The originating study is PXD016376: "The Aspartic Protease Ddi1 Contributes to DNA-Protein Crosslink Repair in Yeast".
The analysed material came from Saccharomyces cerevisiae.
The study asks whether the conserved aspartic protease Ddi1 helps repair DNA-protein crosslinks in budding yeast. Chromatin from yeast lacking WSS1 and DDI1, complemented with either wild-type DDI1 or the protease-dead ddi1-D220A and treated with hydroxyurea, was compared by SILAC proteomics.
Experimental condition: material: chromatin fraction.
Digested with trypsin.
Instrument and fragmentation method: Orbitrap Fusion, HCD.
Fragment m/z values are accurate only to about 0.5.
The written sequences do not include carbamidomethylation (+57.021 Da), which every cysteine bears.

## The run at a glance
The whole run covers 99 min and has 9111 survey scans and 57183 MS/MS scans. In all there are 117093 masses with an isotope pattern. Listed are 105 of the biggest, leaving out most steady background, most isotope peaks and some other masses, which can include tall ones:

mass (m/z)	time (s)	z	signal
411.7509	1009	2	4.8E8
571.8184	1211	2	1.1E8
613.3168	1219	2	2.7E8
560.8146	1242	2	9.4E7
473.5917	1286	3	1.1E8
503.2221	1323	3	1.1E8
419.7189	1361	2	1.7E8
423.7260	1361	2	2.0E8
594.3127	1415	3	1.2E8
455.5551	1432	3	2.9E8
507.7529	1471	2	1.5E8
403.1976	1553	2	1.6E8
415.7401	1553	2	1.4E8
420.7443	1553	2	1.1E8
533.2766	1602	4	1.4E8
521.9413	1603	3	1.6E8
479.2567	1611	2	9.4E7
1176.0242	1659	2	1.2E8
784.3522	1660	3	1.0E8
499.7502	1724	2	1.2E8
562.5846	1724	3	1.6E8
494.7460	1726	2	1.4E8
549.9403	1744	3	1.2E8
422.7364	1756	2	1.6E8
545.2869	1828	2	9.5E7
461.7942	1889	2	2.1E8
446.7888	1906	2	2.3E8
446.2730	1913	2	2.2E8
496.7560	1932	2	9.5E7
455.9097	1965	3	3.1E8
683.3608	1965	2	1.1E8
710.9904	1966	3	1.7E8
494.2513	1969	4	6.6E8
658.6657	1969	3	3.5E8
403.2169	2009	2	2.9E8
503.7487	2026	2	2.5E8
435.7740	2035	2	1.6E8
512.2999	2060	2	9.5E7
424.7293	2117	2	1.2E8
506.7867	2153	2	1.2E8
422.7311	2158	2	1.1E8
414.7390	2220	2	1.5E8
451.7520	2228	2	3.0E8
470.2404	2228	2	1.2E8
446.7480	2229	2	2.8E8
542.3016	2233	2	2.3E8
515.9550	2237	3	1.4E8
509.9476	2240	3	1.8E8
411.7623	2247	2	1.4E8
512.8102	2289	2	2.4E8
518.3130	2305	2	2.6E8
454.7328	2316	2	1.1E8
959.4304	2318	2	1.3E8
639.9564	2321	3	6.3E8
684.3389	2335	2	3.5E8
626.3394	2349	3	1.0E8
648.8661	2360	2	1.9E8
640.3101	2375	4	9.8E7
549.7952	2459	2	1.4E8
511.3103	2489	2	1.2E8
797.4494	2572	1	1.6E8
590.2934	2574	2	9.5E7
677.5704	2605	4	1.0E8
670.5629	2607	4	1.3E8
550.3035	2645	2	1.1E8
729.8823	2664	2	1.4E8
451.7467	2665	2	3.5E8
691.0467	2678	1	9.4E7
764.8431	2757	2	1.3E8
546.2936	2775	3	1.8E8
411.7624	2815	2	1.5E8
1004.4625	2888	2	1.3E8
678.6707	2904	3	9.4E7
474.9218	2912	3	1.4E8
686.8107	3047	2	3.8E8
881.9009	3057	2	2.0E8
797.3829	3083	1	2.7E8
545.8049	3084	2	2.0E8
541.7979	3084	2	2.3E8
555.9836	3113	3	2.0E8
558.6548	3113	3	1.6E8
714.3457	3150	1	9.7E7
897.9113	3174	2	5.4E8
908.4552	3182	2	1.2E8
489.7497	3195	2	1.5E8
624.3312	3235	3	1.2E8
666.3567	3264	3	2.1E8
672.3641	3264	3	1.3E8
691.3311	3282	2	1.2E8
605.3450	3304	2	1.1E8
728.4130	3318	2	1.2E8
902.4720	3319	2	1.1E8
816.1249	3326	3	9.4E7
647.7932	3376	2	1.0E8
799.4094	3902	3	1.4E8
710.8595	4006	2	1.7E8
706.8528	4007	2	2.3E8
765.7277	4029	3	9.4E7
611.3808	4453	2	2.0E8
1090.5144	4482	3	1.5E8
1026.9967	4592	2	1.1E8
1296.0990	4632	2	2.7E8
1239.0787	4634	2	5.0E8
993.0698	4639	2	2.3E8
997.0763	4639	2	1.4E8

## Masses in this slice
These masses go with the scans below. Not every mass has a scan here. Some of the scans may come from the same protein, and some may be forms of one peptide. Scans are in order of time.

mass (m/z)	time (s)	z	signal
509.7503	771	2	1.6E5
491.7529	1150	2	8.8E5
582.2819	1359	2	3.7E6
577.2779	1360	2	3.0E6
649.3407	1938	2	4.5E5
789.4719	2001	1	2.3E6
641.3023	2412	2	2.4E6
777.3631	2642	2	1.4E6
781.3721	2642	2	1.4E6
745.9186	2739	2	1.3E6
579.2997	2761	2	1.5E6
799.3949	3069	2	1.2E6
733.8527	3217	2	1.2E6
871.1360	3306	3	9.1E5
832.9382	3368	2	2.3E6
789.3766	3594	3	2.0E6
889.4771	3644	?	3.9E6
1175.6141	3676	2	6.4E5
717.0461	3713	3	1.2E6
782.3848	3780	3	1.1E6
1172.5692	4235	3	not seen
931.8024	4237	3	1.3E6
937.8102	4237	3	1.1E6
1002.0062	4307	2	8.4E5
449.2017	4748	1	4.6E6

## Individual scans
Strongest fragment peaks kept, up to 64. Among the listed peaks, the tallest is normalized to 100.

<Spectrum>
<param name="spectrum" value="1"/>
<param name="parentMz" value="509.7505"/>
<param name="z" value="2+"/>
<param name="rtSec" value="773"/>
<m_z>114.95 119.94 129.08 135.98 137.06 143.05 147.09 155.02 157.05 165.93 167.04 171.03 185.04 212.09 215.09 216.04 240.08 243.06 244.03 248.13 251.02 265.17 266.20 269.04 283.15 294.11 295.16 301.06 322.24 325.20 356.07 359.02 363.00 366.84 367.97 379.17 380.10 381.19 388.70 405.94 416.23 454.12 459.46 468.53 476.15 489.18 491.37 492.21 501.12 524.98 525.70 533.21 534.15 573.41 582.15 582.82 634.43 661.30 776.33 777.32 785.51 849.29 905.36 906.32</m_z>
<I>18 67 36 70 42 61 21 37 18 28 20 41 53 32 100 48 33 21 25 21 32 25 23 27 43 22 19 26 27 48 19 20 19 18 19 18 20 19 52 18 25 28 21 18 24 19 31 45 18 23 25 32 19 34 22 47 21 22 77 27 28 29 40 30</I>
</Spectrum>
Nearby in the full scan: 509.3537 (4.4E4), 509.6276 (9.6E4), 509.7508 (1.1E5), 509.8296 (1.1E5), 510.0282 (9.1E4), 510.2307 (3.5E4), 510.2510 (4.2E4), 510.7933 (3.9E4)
Matched peaks:
m/z 155.02: y1 +K(+8)
m/z 283.15: y2 +Q
m/z 533.21: y4 +SY
m/z 661.30: y5 +Q
m/z 776.33: y6 +D
m/z 388.70: y6++
m/z 905.36: y7 +E
m/z 243.06: b2 +LE
m/z 265.17: y2-H2O
m/z 215.09: a2
m/z 135.98: immonium Y
m/z 777.32: y6 iso1
What it could be: {"LEDQSYQK(+8)": "almost certain"}

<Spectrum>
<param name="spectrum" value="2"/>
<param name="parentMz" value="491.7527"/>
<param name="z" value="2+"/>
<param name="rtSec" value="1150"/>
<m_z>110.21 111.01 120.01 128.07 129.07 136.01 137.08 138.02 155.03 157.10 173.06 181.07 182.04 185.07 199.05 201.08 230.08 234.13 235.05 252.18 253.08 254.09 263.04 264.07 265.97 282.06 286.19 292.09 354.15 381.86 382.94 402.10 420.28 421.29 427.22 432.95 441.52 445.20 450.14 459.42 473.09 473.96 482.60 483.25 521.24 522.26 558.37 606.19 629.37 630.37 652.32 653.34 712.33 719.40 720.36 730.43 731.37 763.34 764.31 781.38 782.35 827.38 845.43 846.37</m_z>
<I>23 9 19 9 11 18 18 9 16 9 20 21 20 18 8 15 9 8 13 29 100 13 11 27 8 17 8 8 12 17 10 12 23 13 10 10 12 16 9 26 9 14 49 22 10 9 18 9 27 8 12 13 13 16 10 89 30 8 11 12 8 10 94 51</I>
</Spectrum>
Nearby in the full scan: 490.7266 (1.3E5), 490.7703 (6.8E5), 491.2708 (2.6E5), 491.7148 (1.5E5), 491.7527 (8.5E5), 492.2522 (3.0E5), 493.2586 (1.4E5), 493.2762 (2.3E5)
Matched peaks:
m/z 185.07: y1 +R(+10)
m/z 282.06: y2 +P
m/z 445.20: y3 +Y
m/z 558.37: y4 +L
m/z 629.37: y5 +A
m/z 730.43: y6 +T
m/z 845.43: y7 +D
m/z 253.08: b2 +HD
m/z 354.15: b3 +T
m/z 427.22: y3-H2O
m/z 827.38: y7-H2O
m/z 235.05: b2-H2O
m/z 482.60: precursor-H2O++
m/z 136.01: immonium Y
m/z 630.37: y5 iso1
m/z 731.37: y6 iso1
m/z 846.37: y7 iso1
What it could be: {"HDTALYPR(+10)": "almost certain"}

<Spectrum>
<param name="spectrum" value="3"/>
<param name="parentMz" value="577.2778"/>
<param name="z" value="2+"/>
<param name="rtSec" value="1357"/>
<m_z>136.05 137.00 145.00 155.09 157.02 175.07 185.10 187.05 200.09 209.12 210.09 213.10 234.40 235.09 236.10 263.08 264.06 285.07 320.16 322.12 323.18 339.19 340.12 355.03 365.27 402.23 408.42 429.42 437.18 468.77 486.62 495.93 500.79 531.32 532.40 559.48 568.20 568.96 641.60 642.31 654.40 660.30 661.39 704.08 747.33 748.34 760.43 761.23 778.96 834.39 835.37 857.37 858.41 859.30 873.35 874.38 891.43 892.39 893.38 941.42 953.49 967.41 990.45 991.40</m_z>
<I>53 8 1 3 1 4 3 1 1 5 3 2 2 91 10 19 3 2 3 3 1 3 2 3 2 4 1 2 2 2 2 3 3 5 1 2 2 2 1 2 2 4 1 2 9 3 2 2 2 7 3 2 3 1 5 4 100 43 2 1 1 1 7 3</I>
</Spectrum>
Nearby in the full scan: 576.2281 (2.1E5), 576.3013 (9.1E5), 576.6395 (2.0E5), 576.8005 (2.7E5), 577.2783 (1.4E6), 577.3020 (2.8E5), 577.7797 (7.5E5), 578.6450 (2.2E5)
Matched peaks:
m/z 175.07: y1 +R
m/z 402.23: y3 +NI
m/z 531.32: y4 +E
m/z 660.30: y5 +E
m/z 747.33: y6 +S
m/z 834.39: y7 +S
m/z 891.43: y8 +G
m/z 990.45: y9 +V
m/z 495.93: y9++
m/z 263.08: b2 +YV
m/z 320.16: b3 +G
m/z 873.35: y8-H2O
m/z 235.09: a2
m/z 532.40: y4 iso1
m/z 661.39: y5 iso1
m/z 748.34: y6 iso1
m/z 835.37: y7 iso1
m/z 892.39: y8 iso1
m/z 991.40: y9 iso1
What it could be: {"YVGSSEENIR": "almost certain"}

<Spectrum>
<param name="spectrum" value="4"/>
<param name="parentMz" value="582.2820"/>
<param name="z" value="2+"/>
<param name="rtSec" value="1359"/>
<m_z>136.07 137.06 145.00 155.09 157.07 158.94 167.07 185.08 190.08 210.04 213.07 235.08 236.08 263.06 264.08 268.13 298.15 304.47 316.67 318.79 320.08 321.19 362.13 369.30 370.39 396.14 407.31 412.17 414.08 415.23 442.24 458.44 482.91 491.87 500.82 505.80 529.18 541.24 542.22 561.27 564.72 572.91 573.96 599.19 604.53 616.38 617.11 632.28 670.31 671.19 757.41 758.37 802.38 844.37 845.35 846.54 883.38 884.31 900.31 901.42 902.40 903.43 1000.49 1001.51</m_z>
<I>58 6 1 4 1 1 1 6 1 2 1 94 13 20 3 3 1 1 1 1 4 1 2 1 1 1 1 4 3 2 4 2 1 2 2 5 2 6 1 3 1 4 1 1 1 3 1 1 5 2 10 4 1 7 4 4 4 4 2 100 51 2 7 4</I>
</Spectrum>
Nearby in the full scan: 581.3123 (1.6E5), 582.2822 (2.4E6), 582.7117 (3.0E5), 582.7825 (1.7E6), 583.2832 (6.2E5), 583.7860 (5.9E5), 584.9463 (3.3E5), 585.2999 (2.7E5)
Relative to scan 3, the neutral mass is about 10.01 Da heavier. Recurring here: that scan's b2 and b3. Shifted by that mass: scan 3's y1 to 185.08, y3 to 412.17, y4 to 541.24, y5 to 670.31, y6 to 757.41.
Matched peaks:
m/z 185.08: y1 +R(+10)
m/z 412.17: y3 +NI
m/z 541.24: y4 +E
m/z 670.31: y5 +E
m/z 757.41: y6 +S
m/z 844.37: y7 +S
m/z 901.42: y8 +G
m/z 1000.49: y9 +V
m/z 500.82: y9++
m/z 263.06: b2 +YV
m/z 320.08: b3 +G
m/z 883.38: y8-H2O
m/z 235.08: a2
m/z 542.22: y4 iso1
m/z 671.19: y5 iso1
m/z 758.37: y6 iso1
m/z 845.35: y7 iso1
m/z 902.40: y8 iso1
m/z 1001.51: y9 iso1
What it could be: {"YVGSSEENIR(+10)": "almost certain"}

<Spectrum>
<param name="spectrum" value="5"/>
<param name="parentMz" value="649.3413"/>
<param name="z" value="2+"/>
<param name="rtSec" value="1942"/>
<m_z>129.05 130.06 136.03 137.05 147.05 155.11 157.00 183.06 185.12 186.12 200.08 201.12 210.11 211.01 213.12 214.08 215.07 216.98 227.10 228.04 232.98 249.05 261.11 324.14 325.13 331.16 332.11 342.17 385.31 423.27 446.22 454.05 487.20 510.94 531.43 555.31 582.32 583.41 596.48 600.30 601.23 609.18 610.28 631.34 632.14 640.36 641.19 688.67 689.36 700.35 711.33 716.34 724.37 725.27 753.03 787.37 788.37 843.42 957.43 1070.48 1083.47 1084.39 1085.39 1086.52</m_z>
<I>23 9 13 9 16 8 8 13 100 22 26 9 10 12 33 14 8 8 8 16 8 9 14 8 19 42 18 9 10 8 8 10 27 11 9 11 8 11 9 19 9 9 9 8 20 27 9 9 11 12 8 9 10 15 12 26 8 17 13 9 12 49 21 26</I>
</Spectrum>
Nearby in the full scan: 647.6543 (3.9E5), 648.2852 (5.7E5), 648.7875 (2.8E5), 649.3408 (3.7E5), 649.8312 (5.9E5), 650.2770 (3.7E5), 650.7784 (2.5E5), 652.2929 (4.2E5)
Matched peaks:
m/z 147.05: y1 +K
m/z 261.11: y2 +N
m/z 600.30: y5 +PIE
m/z 843.42: y7 +DQ
m/z 1070.48: y9 +NI
m/z 228.04: b2 +QV
m/z 342.17: b3 +N
m/z 129.05: y1-H2O
m/z 582.32: y5-H2O
m/z 711.33: y6-NH3
m/z 210.11: b2-H2O
m/z 211.01: b2-NH3
m/z 324.14: b3-H2O
m/z 325.13: b3-NH3
m/z 200.08: a2
m/z 640.36: precursor-H2O++
m/z 601.23: y5 iso1
What it could be: {"QVNIDQPIENK": "almost certain"}

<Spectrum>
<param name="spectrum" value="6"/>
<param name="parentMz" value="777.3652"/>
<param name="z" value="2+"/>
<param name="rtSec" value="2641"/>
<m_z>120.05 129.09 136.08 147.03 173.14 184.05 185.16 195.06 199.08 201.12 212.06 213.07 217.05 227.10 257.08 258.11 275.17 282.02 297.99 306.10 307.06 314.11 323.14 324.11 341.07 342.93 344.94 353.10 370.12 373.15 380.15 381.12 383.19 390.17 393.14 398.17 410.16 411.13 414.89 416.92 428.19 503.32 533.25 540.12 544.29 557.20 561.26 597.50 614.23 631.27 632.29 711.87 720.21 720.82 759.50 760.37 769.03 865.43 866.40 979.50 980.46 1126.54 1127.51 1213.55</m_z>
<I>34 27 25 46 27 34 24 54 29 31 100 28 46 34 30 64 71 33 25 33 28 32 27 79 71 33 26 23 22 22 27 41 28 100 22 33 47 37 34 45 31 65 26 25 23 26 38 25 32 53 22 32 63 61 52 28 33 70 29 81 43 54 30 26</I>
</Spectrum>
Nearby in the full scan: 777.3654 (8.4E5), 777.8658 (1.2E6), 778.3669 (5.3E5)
Matched peaks:
m/z 147.03: y1 +K
m/z 275.17: y2 +Q
m/z 390.17: y3 +D
m/z 503.32: y4 +I
m/z 631.27: y5 +Q
m/z 865.43: y7 +SF
m/z 979.50: y8 +N
m/z 1126.54: y9 +F
m/z 1213.55: y10 +S
m/z 720.82: y12++ +PE
m/z 212.06: b2 +NP
m/z 341.07: b3 +E
m/z 428.19: b4 +S
m/z 129.09: y1-H2O
m/z 257.08: y2-H2O
m/z 373.15: y3-NH3
m/z 195.06: b2-NH3
m/z 323.14: b3-H2O
m/z 324.11: b3-NH3
m/z 410.16: b4-H2O
m/z 557.20: b5-H2O
m/z 184.05: a2
m/z 120.05: immonium F
m/z 632.29: y5 iso1
m/z 866.40: y7 iso1
m/z 980.46: y8 iso1
m/z 1127.51: y9 iso1
What it could be: {"NPESFNSFQIDQK": "almost certain"}

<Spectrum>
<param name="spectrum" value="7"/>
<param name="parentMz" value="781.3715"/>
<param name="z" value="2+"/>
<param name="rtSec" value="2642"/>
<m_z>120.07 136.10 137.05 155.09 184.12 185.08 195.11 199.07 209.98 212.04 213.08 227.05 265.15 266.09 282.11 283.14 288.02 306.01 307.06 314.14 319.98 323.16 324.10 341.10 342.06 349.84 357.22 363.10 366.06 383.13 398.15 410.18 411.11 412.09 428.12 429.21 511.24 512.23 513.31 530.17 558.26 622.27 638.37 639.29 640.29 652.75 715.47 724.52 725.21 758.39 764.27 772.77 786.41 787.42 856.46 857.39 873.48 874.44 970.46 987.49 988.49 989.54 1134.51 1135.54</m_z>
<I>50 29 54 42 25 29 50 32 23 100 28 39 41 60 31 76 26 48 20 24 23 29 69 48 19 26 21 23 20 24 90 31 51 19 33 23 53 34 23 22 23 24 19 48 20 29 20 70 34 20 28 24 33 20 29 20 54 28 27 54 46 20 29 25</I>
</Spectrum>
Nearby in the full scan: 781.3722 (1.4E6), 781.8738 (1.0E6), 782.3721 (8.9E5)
Relative to scan 6, this peptide measures about 8.01 Da heavier. The peaks in common include that scan's b2, b3 and b4. Moved by the same mass: that scan's y1 to 155.09, y2 to 283.14, y3 to 398.15, y4 to 511.24, y5 to 639.29.
Matched peaks:
m/z 155.09: y1 +K(+8)
m/z 283.14: y2 +Q
m/z 398.15: y3 +D
m/z 511.24: y4 +I
m/z 639.29: y5 +Q
m/z 786.41: y6 +F
m/z 873.48: y7 +S
m/z 987.49: y8 +N
m/z 1134.51: y9 +F
m/z 724.52: y12++ +PES
m/z 212.04: b2 +NP
m/z 341.10: b3 +E
m/z 428.12: b4 +S
m/z 137.05: y1-H2O
m/z 265.15: y2-H2O
m/z 622.27: y5-NH3
m/z 970.46: y8-NH3
m/z 715.47: y12-H2O++
m/z 195.11: b2-NH3
m/z 323.16: b3-H2O
m/z 324.10: b3-NH3
m/z 410.18: b4-H2O
m/z 411.11: b4-NH3
m/z 558.26: b5-NH3
m/z 184.12: a2
m/z 120.07: immonium F
m/z 412.09: b4-NH3 iso1
m/z 640.29: y5 iso1
m/z 787.42: y6 iso1
m/z 874.44: y7 iso1
m/z 1135.54: y9 iso1
What it could be: {"NPESFNSFQIDQK(+8)": "almost certain"}

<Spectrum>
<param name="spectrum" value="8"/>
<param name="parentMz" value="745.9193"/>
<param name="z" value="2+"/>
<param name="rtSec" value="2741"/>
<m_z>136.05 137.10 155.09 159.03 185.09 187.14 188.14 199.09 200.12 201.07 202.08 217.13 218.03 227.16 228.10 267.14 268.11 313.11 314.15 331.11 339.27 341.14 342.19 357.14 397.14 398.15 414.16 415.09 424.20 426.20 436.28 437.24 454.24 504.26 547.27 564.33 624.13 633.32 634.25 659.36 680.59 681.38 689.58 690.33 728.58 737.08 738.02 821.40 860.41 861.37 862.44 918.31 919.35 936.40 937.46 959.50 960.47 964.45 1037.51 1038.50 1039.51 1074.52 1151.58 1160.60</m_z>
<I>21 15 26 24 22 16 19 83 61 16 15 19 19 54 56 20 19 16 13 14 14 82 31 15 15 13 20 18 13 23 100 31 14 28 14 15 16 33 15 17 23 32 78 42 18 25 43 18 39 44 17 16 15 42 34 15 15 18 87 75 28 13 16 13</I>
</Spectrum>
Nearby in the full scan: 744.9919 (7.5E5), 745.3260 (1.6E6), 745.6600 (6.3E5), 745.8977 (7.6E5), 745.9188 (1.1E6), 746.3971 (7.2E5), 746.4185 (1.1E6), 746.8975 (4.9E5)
Matched peaks:
m/z 155.09: y1 +K(+8)
m/z 339.27: y3 +AL
m/z 436.28: y4 +P
m/z 564.33: y5 +Q
m/z 821.40: y7 +EQ
m/z 936.40: y8 +D
m/z 1037.51: y9 +T
m/z 633.32: y11++ +NL
m/z 689.58: y12++ +L
m/z 227.16: b2 +IL
m/z 341.14: b3 +N
m/z 454.24: b4 +L
m/z 547.27: y5-NH3
m/z 199.09: a2
m/z 313.11: a3
m/z 426.20: a4
m/z 737.08: precursor-H2O++
m/z 437.24: y4 iso1
What it could be: {"ILNLTDEQQPALK(+8)": "almost certain"}

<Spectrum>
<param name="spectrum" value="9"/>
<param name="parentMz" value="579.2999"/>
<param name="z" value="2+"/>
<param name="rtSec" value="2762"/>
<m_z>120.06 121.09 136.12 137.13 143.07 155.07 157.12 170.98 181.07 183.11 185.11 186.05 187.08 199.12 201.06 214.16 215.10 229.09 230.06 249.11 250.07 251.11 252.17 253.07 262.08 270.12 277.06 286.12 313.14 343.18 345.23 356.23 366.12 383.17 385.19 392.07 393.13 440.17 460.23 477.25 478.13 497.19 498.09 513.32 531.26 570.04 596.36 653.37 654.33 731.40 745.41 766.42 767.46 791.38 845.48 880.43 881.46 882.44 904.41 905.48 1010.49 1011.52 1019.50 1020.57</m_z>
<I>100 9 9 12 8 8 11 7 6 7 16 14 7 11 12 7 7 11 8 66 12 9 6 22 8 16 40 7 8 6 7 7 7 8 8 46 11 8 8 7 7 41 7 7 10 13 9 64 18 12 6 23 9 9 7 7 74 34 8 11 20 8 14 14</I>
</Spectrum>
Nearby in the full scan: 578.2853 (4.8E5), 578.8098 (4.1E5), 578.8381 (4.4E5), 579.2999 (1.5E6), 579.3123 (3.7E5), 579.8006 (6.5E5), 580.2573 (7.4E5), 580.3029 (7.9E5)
Matched peaks:
m/z 155.07: y1 +K(+8)
m/z 270.12: y2 +D
m/z 383.17: y3 +L
m/z 440.17: y4 +G
m/z 497.19: y5 +G
m/z 596.36: y6 +V
m/z 653.37: y7 +G
m/z 766.42: y8 +L
m/z 881.46: y9 +D
m/z 1010.49: y10 +E
m/z 277.06: b2 +FE
m/z 392.07: b3 +D
m/z 137.13: y1-H2O
m/z 253.07: y2-NH3
m/z 366.12: y3-NH3
m/z 249.11: a2
m/z 477.25: a4
m/z 393.13: b3 iso1
m/z 498.09: y5 iso1
m/z 654.33: y7 iso1
m/z 767.46: y8 iso1
m/z 882.44: y9 iso1
m/z 1011.52: y10 iso1
What it could be: {"FEDLGVGGLDK(+8)": "almost certain"}

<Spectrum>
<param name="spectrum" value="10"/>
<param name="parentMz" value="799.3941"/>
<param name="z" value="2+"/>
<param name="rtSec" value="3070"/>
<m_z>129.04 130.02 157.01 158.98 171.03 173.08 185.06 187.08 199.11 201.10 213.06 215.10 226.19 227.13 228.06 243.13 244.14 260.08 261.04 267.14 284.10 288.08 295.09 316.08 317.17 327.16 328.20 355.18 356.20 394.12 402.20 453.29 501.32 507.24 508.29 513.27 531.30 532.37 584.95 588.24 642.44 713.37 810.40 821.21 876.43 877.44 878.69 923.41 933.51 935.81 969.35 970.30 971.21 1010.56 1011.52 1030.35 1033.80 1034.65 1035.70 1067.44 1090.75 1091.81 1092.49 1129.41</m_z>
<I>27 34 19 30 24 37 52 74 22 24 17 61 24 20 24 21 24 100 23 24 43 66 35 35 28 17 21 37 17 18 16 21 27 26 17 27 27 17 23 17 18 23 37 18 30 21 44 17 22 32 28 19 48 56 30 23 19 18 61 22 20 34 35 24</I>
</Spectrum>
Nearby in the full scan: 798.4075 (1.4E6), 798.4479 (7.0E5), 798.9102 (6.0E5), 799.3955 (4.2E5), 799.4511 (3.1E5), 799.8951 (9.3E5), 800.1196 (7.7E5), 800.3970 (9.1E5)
Matched peaks:
m/z 226.19: y2 +AK(+8)
m/z 453.29: y4 +VQ
m/z 810.40: y7 +NQD
m/z 923.41: y8 +L
m/z 1010.56: y9 +S
m/z 288.08: b2 +TW
m/z 402.20: b4 +GG
m/z 588.24: b5 +W
m/z 1030.35: b9
m/z 327.16: b3-H2O
m/z 260.08: a2
m/z 158.98: immonium W
m/z 1011.52: y9 iso1
What it could be: {"TWGGWSLNQDVQAK(+8)": "almost certain"}

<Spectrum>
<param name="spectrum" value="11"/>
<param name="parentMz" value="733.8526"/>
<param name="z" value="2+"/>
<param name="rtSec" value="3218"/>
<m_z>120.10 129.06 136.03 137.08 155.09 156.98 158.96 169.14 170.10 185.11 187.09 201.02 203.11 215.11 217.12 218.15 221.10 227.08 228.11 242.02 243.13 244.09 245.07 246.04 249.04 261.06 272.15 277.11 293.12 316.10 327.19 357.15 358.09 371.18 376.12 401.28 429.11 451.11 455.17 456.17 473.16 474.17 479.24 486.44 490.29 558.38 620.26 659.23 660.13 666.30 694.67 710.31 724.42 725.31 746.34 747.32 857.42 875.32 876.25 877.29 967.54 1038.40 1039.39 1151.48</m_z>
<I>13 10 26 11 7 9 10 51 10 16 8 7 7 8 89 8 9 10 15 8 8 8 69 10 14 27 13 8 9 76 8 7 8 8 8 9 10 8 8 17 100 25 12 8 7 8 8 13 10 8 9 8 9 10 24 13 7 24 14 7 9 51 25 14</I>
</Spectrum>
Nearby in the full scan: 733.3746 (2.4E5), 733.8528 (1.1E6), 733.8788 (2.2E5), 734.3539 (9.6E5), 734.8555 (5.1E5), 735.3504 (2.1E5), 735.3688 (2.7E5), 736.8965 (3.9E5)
Matched peaks:
m/z 261.06: y2 +NK
m/z 376.12: y3 +D
m/z 473.16: y4 +P
m/z 659.23: y5 +W
m/z 746.34: y6 +S
m/z 875.32: y7 +E
m/z 1038.40: y8 +Y
m/z 1151.48: y9 +L
m/z 245.07: b2 +IM
m/z 316.10: b3 +A
m/z 429.11: b4 +L
m/z 129.06: y1-H2O
m/z 243.13: y2-H2O
m/z 244.09: y2-NH3
m/z 358.09: y3-H2O
m/z 455.17: y4-H2O
m/z 456.17: y4-NH3
m/z 857.42: y7-H2O
m/z 227.08: b2-H2O
m/z 217.12: a2
m/z 401.28: a4
m/z 136.03: immonium Y
m/z 158.96: immonium W
m/z 474.17: y4 iso1
m/z 747.32: y6 iso1
m/z 876.25: y7 iso1
m/z 1039.39: y8 iso1
What it could be: {"IMALYESWPDNK": "almost certain"}

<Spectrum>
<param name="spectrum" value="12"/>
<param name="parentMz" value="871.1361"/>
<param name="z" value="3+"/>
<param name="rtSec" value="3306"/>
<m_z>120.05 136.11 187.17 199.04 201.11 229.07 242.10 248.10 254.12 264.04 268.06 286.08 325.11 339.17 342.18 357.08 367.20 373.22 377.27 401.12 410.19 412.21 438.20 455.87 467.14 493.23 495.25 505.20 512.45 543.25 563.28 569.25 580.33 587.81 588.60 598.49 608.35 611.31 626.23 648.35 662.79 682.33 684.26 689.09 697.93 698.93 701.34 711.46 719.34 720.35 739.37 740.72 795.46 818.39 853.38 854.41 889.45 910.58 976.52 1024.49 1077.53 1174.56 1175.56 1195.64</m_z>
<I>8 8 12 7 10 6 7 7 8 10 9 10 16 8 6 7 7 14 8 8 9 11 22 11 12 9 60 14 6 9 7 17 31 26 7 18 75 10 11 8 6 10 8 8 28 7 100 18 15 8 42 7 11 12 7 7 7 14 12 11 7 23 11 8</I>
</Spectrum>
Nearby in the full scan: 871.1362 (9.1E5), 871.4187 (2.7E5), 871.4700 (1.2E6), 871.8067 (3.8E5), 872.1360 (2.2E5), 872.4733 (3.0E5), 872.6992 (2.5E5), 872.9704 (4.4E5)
Matched peaks:
m/z 248.10: y2 +TK
m/z 377.27: y3 +E
m/z 648.35: y6 +TGI
m/z 719.34: y7 +A
m/z 818.39: y8 +V
m/z 889.45: y9 +A
m/z 976.52: y10 +S
m/z 1077.53: y11 +T
m/z 1174.56: y12 +P
m/z 587.81: y12++
m/z 611.31: b5
m/z 682.33: b6 +A
m/z 342.18: b6++
m/z 795.46: b7 +I
m/z 910.58: b8 +D
m/z 455.87: b8++
m/z 512.45: b9++ +L
m/z 1195.64: b11 +GD
m/z 598.49: b11++
m/z 701.34: y7-H2O
m/z 367.20: b3-NH3
m/z 1024.49: b20-NH3++ or b20-H2O++
m/z 720.35: y7 iso1
m/z 1175.56: y12 iso1
What it could be: {"IRNVQAIDLGDIEPTSAVATGIETK": "almost certain"}

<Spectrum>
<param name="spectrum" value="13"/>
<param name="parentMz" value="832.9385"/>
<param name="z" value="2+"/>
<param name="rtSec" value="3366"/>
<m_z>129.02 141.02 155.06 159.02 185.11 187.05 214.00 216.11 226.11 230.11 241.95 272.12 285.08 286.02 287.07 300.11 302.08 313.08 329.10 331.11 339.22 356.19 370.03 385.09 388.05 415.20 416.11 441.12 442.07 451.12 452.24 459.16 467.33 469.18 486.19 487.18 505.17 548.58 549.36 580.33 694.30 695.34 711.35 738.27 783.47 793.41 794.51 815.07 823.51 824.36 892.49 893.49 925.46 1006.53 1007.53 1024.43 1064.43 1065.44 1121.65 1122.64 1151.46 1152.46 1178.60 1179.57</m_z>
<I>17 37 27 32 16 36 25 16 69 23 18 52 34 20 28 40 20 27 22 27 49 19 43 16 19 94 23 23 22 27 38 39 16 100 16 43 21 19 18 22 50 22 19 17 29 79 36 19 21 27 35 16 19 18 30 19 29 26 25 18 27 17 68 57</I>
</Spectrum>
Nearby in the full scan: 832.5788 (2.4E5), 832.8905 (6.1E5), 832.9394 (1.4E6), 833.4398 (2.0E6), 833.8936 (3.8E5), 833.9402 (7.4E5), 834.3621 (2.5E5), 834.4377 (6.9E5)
Matched peaks:
m/z 155.06: y1 +K(+8)
m/z 226.11: y2 +A
m/z 339.22: y3 +L
m/z 452.24: y4 +L
m/z 580.33: y5 +Q
m/z 694.30: y6 +N
m/z 793.41: y7 +V
m/z 892.49: y8 +V
m/z 1006.53: y9 +N
m/z 1121.65: y10 +D
m/z 1178.60: y11 +G
m/z 230.11: b3 +GDG
m/z 331.11: b4 +T
m/z 388.05: b5 +G
m/z 487.18: b6 +V
m/z 313.08: b4-H2O
m/z 370.03: b5-H2O
m/z 469.18: b6-H2O
m/z 459.16: a6
m/z 695.34: y6 iso1
m/z 794.51: y7 iso1
m/z 893.49: y8 iso1
m/z 1122.64: y10 iso1
m/z 1179.57: y11 iso1
What it could be: {"GDGTGVGDNVVNQLLAK(+8)": "almost certain"}

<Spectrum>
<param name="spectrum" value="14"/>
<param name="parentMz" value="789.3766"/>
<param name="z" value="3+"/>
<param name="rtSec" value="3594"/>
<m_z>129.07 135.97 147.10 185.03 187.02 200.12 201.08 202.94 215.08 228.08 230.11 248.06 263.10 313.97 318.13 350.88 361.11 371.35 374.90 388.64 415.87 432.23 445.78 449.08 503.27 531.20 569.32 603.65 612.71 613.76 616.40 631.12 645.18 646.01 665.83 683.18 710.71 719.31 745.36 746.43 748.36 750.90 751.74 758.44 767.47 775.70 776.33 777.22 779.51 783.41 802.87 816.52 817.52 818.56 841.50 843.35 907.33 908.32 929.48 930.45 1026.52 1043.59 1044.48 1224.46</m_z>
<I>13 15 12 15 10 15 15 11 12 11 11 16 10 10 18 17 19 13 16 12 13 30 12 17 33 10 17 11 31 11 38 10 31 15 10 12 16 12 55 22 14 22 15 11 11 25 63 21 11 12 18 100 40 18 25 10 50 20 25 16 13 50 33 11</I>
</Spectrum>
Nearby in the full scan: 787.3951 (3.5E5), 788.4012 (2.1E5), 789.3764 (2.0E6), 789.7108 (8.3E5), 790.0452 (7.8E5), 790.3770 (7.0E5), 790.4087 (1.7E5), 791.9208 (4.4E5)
Matched peaks:
m/z 147.10: y1 +K
m/z 248.06: y2 +T
m/z 361.11: y3 +L
m/z 432.23: y4 +A
m/z 503.27: y5 +A
m/z 616.40: y6 +L
m/z 745.36: y7 +E
m/z 816.52: y8 +A
m/z 929.48: y9 +L
m/z 1043.59: y10 +N
m/z 531.20: b4
m/z 645.18: b5 +N
m/z 776.33: b6 +M
m/z 388.64: b6++
m/z 907.33: b7 +M
m/z 1224.46: b10 +SDD
m/z 612.71: b10++
m/z 719.31: b12++ +VN
m/z 775.70: b13++ +L
m/z 129.07: y1-H2O
m/z 230.11: y2-H2O
m/z 1026.52: y10-NH3
m/z 603.65: b10-H2O++
m/z 783.41: precursor-H2O+++
m/z 646.01: b5 iso1
m/z 746.43: y7 iso1
m/z 777.22: b6 iso1
m/z 817.52: y8 iso1
m/z 908.32: b7 iso1
m/z 930.45: y9 iso1
m/z 1044.48: y10 iso1
What it could be: {"MRENNMMSDDVNLAELAALTK": "almost certain"}

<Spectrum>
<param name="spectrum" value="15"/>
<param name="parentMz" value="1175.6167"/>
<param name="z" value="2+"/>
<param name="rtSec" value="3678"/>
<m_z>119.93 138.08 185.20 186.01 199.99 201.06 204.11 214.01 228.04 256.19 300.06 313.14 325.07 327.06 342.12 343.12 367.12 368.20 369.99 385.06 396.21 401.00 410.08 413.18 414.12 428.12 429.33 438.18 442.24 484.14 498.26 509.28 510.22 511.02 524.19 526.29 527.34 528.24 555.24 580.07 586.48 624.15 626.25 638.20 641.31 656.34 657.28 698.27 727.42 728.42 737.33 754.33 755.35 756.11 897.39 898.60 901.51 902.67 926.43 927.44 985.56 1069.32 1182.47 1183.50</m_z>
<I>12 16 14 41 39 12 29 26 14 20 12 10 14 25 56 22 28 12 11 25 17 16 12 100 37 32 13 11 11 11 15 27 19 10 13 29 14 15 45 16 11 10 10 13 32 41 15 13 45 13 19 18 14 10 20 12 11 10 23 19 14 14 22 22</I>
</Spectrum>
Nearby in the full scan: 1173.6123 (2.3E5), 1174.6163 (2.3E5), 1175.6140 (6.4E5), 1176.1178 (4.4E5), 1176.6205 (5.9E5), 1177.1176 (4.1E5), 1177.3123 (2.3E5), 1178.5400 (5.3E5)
Matched peaks:
m/z 256.19: y2 +TK(+8)
m/z 498.26: y4 +IE
m/z 555.24: y5 +G
m/z 656.34: y6 +T
m/z 727.42: y7 +A
m/z 897.39: y9 +AV
m/z 1182.47: y12 +PTS
m/z 1069.32: y21++
m/z 214.01: b2 +NV
m/z 342.12: b3 +Q
m/z 413.18: b4 +A
m/z 526.29: b5 +I
m/z 641.31: b6 +D
m/z 754.33: b7 +L
m/z 926.43: b9 +GD
m/z 138.08: y1-NH3
m/z 325.07: b3-NH3
m/z 396.21: b4-NH3
m/z 509.28: b5-NH3
m/z 737.33: b7-NH3
m/z 186.01: a2
m/z 385.06: y3 or a4
m/z 414.12: b4 iso1
m/z 527.34: b5 iso1
m/z 657.28: y6 iso1
m/z 728.42: y7 iso1
What it could be: {"NVQAIDLGDIEPTSAVATGIETK(+8)": "almost certain"}

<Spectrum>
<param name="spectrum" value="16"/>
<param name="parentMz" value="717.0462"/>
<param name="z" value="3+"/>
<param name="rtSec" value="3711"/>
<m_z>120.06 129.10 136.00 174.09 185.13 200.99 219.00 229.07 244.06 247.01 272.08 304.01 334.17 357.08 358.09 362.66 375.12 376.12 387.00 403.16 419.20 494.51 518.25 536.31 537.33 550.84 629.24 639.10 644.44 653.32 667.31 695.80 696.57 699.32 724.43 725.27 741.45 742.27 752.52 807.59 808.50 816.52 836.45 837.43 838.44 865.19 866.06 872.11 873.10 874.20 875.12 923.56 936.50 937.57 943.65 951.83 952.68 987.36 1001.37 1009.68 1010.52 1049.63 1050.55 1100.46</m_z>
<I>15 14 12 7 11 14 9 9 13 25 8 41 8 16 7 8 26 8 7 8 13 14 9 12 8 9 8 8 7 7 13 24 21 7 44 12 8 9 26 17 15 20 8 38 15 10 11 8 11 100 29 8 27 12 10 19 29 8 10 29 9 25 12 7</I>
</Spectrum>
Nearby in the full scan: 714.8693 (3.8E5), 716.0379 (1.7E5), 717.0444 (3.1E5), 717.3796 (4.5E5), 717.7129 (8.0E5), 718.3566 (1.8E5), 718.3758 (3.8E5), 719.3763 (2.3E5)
Matched peaks:
m/z 536.31: y4
m/z 667.31: y5 +M
m/z 334.17: y5++
m/z 724.43: y6 +G
m/z 362.66: y6++
m/z 837.43: y7 +I
m/z 419.20: y7++
m/z 936.50: y8 +V
m/z 1049.63: y9 +L
m/z 639.10: y11++ +NI
m/z 695.80: y12++ +N
m/z 752.52: y13++ +L
m/z 816.52: y14++ +Q
m/z 874.20: y15++ +D
m/z 923.56: y16++ +V
m/z 1009.68: y18++ +DG
m/z 247.01: b2 +MD
m/z 304.01: b3 +G
m/z 403.16: b4 +V
m/z 987.36: b9
m/z 494.51: b9++
m/z 1100.46: b10 +I
m/z 550.84: b10++
m/z 229.07: b2-H2O
m/z 629.24: b6-NH3
m/z 219.00: a2
m/z 375.12: a4
m/z 518.25: b5 or y4-H2O
m/z 742.27: b7-NH3 or b14++
m/z 807.59: b15++ or y14-H2O++
m/z 725.27: y6 iso1
m/z 838.44: y7 iso1
m/z 937.57: y8 iso1
m/z 1050.55: y9 iso1
What it could be: {"MDGVDQLNNILVIGMTNR(+10)K(+8)": "almost certain"}

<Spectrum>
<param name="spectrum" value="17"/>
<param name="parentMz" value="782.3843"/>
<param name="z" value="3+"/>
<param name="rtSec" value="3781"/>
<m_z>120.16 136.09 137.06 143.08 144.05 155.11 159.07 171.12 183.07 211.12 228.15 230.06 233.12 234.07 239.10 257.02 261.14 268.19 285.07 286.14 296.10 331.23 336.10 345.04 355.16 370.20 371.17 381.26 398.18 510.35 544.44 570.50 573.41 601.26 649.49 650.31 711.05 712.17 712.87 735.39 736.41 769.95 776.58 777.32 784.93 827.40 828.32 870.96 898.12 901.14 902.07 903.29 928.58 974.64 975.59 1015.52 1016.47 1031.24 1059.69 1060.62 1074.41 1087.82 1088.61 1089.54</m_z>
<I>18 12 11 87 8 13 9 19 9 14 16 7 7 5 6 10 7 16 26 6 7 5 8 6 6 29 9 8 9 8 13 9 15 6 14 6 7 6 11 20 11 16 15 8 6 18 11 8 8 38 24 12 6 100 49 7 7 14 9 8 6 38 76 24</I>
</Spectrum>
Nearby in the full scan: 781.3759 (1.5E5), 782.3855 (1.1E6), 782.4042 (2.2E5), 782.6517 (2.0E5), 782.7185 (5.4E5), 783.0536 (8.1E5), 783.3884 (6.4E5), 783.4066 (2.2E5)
Matched peaks:
m/z 155.11: y1 +K(+8)
m/z 268.19: y2 +L
m/z 381.26: y3 +I
m/z 510.35: y4 +E
m/z 735.39: y6 +PQ
m/z 1016.47: y8 +R(+10)D
m/z 573.41: y9++ +E
m/z 769.95: y12++ +DYD
m/z 827.40: y13++ +D
m/z 901.14: y14++ +F
m/z 974.64: y15++ +F
m/z 1031.24: y16++ +I
m/z 1059.69: y17++ +G
m/z 1087.82: y18++ +G
m/z 171.12: b2 +GI
m/z 228.15: b3 +G
m/z 285.07: b4 +G
m/z 398.18: b5 +I
m/z 143.08: a2
m/z 370.20: a5
m/z 776.58: precursor-H2O+++
m/z 120.16: immonium F
m/z 136.09: immonium Y
m/z 736.41: y6 iso1
What it could be: {"GIGGIFFDDYDER(+10)DPQEILK(+8)": "almost certain"}

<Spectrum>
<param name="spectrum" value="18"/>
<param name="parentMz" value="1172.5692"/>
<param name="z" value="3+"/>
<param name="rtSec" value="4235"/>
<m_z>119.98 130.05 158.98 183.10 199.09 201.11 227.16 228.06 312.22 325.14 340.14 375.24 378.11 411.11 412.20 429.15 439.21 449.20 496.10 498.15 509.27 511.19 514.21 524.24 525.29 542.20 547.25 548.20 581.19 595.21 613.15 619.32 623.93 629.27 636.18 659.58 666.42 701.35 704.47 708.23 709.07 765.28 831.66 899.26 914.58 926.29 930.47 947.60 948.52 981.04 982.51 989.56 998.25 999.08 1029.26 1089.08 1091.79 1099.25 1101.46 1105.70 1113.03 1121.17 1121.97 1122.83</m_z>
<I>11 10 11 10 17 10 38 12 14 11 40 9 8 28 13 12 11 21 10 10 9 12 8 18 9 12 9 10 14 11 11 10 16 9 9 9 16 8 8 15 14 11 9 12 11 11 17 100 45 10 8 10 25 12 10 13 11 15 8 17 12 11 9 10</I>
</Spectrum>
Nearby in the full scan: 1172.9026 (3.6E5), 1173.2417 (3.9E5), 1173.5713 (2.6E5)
Matched peaks:
m/z 378.11: y4
m/z 449.20: y5 +A
m/z 548.20: y6 +V
m/z 619.32: y7 +A
m/z 899.26: y17++
m/z 947.60: y18++ +P
m/z 998.25: y19++ +T
m/z 1121.17: y21++ +FV
m/z 429.15: b4
m/z 542.20: b5 +I
m/z 613.15: b6 +A
m/z 914.58: b9 +LGM
m/z 130.05: y1-NH3
m/z 701.35: y8-NH3
m/z 411.11: b4-H2O
m/z 524.24: b5-H2O
m/z 595.21: b6-H2O
m/z 765.28: b8-H2O
m/z 119.98: immonium F
m/z 525.29: b5-H2O iso1
What it could be: {"TTPEIALGMMDDFVTPPDEVKPYSYVAVASGSK": "highly likely"}

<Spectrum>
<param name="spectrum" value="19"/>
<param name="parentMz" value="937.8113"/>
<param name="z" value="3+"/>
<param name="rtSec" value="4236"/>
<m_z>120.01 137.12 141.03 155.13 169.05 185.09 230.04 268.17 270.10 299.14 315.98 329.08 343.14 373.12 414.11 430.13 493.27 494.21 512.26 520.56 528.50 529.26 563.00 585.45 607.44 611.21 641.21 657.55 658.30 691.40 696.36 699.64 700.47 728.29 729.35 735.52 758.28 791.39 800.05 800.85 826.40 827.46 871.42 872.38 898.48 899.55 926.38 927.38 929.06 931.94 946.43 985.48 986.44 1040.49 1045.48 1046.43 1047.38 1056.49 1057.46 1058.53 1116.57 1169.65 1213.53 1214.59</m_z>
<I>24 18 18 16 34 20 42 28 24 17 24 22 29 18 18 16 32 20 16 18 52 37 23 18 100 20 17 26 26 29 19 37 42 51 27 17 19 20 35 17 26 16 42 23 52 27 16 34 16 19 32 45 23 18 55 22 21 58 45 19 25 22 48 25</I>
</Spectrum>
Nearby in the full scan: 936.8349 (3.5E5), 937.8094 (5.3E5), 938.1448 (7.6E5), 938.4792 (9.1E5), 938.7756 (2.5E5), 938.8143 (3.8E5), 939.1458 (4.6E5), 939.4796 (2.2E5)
Matched peaks:
m/z 155.13: y1 +K(+8)
m/z 268.17: y2 +L
m/z 512.26: y4 +ED
m/z 641.21: y5 +E
m/z 728.29: y6 +S
m/z 898.48: y8 +GI
m/z 1045.48: y9 +F
m/z 1116.57: y10 +A
m/z 1213.53: y11 +P
m/z 607.44: y11++
m/z 658.30: y12++ +T
m/z 611.21: b5
m/z 758.28: b6 +F
m/z 871.42: b7 +L
m/z 985.48: b8 +N
m/z 493.27: b8++
m/z 1056.49: b9 +A
m/z 1169.65: b10 +L
m/z 585.45: b10++
m/z 699.64: b12++ +ND
m/z 800.05: b14++ +VT
m/z 137.12: y1-H2O
m/z 791.39: b14-NH3++ or b14-H2O++
m/z 931.94: precursor-H2O+++
m/z 120.01: immonium F
m/z 729.35: y6 iso1
m/z 872.38: b7 iso1
m/z 899.55: y8 iso1
m/z 986.44: b8 iso1
m/z 1046.43: y9 iso1
m/z 1057.46: b9 iso1
m/z 1214.59: y11 iso1
What it could be: {"VTR(+10)EDFLNALNDVTPAFGISEEDLK(+8)": "almost certain"}

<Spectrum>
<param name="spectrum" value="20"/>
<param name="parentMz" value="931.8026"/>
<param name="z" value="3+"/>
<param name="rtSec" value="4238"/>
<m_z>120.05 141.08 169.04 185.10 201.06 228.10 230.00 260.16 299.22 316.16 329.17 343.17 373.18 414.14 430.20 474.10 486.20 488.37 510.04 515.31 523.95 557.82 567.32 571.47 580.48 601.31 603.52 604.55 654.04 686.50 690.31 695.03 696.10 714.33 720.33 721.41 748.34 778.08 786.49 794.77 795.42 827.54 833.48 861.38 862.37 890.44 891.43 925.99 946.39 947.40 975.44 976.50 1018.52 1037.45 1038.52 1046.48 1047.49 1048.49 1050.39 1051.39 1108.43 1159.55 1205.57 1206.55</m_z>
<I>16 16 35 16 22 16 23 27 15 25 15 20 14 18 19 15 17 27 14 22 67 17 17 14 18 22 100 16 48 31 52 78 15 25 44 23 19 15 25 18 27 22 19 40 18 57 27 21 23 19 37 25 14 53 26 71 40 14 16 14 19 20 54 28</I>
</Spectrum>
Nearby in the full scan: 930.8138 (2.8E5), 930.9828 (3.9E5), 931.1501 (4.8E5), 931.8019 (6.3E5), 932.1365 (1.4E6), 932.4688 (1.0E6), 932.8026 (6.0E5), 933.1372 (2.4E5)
Matched peaks:
m/z 260.16: y2 +LK
m/z 720.33: y6
m/z 833.48: y7 +I
m/z 890.44: y8 +G
m/z 1037.45: y9 +F
m/z 1108.43: y10 +A
m/z 1205.57: y11 +P
m/z 603.52: y11++
m/z 654.04: y12++ +T
m/z 201.06: b2 +VT
m/z 486.20: b4 +RE
m/z 601.31: b5 +D
m/z 748.34: b6 +F
m/z 861.38: b7 +L
m/z 975.44: b8 +N
m/z 488.37: b8++
m/z 1046.48: b9 +A
m/z 523.95: b9++
m/z 1159.55: b10 +L
m/z 580.48: b10++
m/z 695.03: b12++ +ND
m/z 794.77: b14++ +VT
m/z 329.17: a3
m/z 1018.52: a9
m/z 925.99: precursor-H2O+++
m/z 120.05: immonium F
m/z 721.41: y6 iso1
m/z 862.37: b7 iso1
m/z 891.43: y8 iso1
m/z 976.50: b8 iso1
m/z 1038.52: y9 iso1
m/z 1047.49: b9 iso1
m/z 1206.55: y11 iso1
What it could be: {"VTREDFLNALNDVTPAFGISEEDLK": "almost certain"}

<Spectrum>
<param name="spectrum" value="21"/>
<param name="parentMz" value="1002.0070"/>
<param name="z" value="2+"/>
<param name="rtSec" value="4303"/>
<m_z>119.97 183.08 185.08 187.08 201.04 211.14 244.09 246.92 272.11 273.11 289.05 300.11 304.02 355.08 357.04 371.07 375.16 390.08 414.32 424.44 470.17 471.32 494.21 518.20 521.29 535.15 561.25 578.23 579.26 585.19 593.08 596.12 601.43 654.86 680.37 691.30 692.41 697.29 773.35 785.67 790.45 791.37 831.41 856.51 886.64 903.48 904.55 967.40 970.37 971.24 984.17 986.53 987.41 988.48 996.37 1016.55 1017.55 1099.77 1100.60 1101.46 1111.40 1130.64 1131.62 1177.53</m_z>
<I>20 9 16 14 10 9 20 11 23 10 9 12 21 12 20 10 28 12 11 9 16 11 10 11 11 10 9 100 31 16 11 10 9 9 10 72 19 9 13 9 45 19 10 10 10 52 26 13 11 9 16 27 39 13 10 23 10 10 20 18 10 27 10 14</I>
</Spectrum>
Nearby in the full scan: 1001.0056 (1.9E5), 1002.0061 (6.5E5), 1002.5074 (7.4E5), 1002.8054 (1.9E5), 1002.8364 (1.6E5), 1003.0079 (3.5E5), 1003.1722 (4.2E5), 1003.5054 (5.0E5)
Against scan 16, this peptide measures about 146.12 Da lighter. The peaks in common include scan 16's b2, b3, b9 and b10. Moved by the same mass: scan 16's y4 to 390.08 (y3 here), y5 to 521.29 (y4 here), y6 to 578.23 (y5 here), y7 to 691.30 (y6 here), y8 to 790.45 (y7 here).
Matched peaks:
m/z 289.05: y2 +NR
m/z 390.08: y3 +T
m/z 521.29: y4 +M
m/z 578.23: y5 +G
m/z 691.30: y6 +I
m/z 790.45: y7 +V
m/z 903.48: y8 +L
m/z 1016.55: y9 +I
m/z 1130.64: y10 +N
m/z 246.92: b2 +MD
m/z 304.02: b3 +G
m/z 518.20: b5 +VD
m/z 987.41: b9
m/z 1100.60: b10 +I
m/z 272.11: y2-NH3
m/z 561.25: y5-NH3
m/z 773.35: y7-NH3
m/z 970.37: b9-NH3
m/z 375.16: a4
m/z 579.26: y5 iso1
m/z 692.41: y6 iso1
m/z 791.37: y7 iso1
m/z 904.55: y8 iso1
m/z 988.48: b9 iso1
m/z 1017.55: y9 iso1
m/z 1101.46: b10 iso1
m/z 1131.62: y10 iso1
What it could be: {"MDGVDQLNNILVIGMTNR": "almost certain"}

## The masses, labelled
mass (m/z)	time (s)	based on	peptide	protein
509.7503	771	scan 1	LEDQSYQK(+8)	FSH3
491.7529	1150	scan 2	HDTALYPR(+10)	HEM13
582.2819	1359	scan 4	YVGSSEENIR(+10)	SEC18
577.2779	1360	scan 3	YVGSSEENIR	SEC18
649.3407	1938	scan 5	QVNIDQPIENK	YMR124W
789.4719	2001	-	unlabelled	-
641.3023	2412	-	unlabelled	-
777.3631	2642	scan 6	NPESFNSFQIDQK	FSH3
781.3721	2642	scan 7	NPESFNSFQIDQK(+8)	FSH3
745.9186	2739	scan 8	ILNLTDEQQPALK(+8)	FSH3
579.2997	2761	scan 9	FEDLGVGGLDK(+8)	SEC18
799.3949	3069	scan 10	TWGGWSLNQDVQAK(+8)	SEC18
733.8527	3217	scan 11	IMALYESWPDNK	FSH3
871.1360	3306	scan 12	IRNVQAIDLGDIEPTSAVATGIETK	SEC18
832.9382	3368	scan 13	GDGTGVGDNVVNQLLAK(+8)	SEC18
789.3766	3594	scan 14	MRENNMMSDDVNLAELAALTK	SEC18
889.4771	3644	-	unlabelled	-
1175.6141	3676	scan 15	NVQAIDLGDIEPTSAVATGIETK(+8)	SEC18
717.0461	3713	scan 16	MDGVDQLNNILVIGMTNR(+10)K(+8)	SEC18
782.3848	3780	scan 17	GIGGIFFDDYDER(+10)DPQEILK(+8)	HEM13
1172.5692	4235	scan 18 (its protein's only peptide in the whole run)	TTPEIALGMMDDFVTPPDEVKPYSYVAVASGSK	CHS3 (rests on one peptide)
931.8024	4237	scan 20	VTREDFLNALNDVTPAFGISEEDLK	SEC18
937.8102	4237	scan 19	VTR(+10)EDFLNALNDVTPAFGISEEDLK(+8)	SEC18
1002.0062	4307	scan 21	MDGVDQLNNILVIGMTNR	SEC18
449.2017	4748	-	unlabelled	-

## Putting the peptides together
- Scans 1, 6, 7, 8 and 11: 4 peptides of Family of serine hydrolases 3 (FSH3, Q99369). These scans cover residues 83-95, 133-145, 155-162 and 188-199 of its 266 residues.
- Scans 2 and 17: 2 peptides of Oxygen-dependent coproporphyrinogen-III oxidase (HEM13, P11353). These scans cover residues 181-188 and 207-226 of its 328 residues.
- Scans 3, 4, 9, 10, 12, 13, 14, 15, 16, 19, 20 and 21: 10 peptides of Vesicular-fusion protein SEC18 (SEC18, P18759). These scans cover residues 87-100, 171-195, 236-246, 315-324, 362-397, 435-455 and 497-521 of its 758 residues.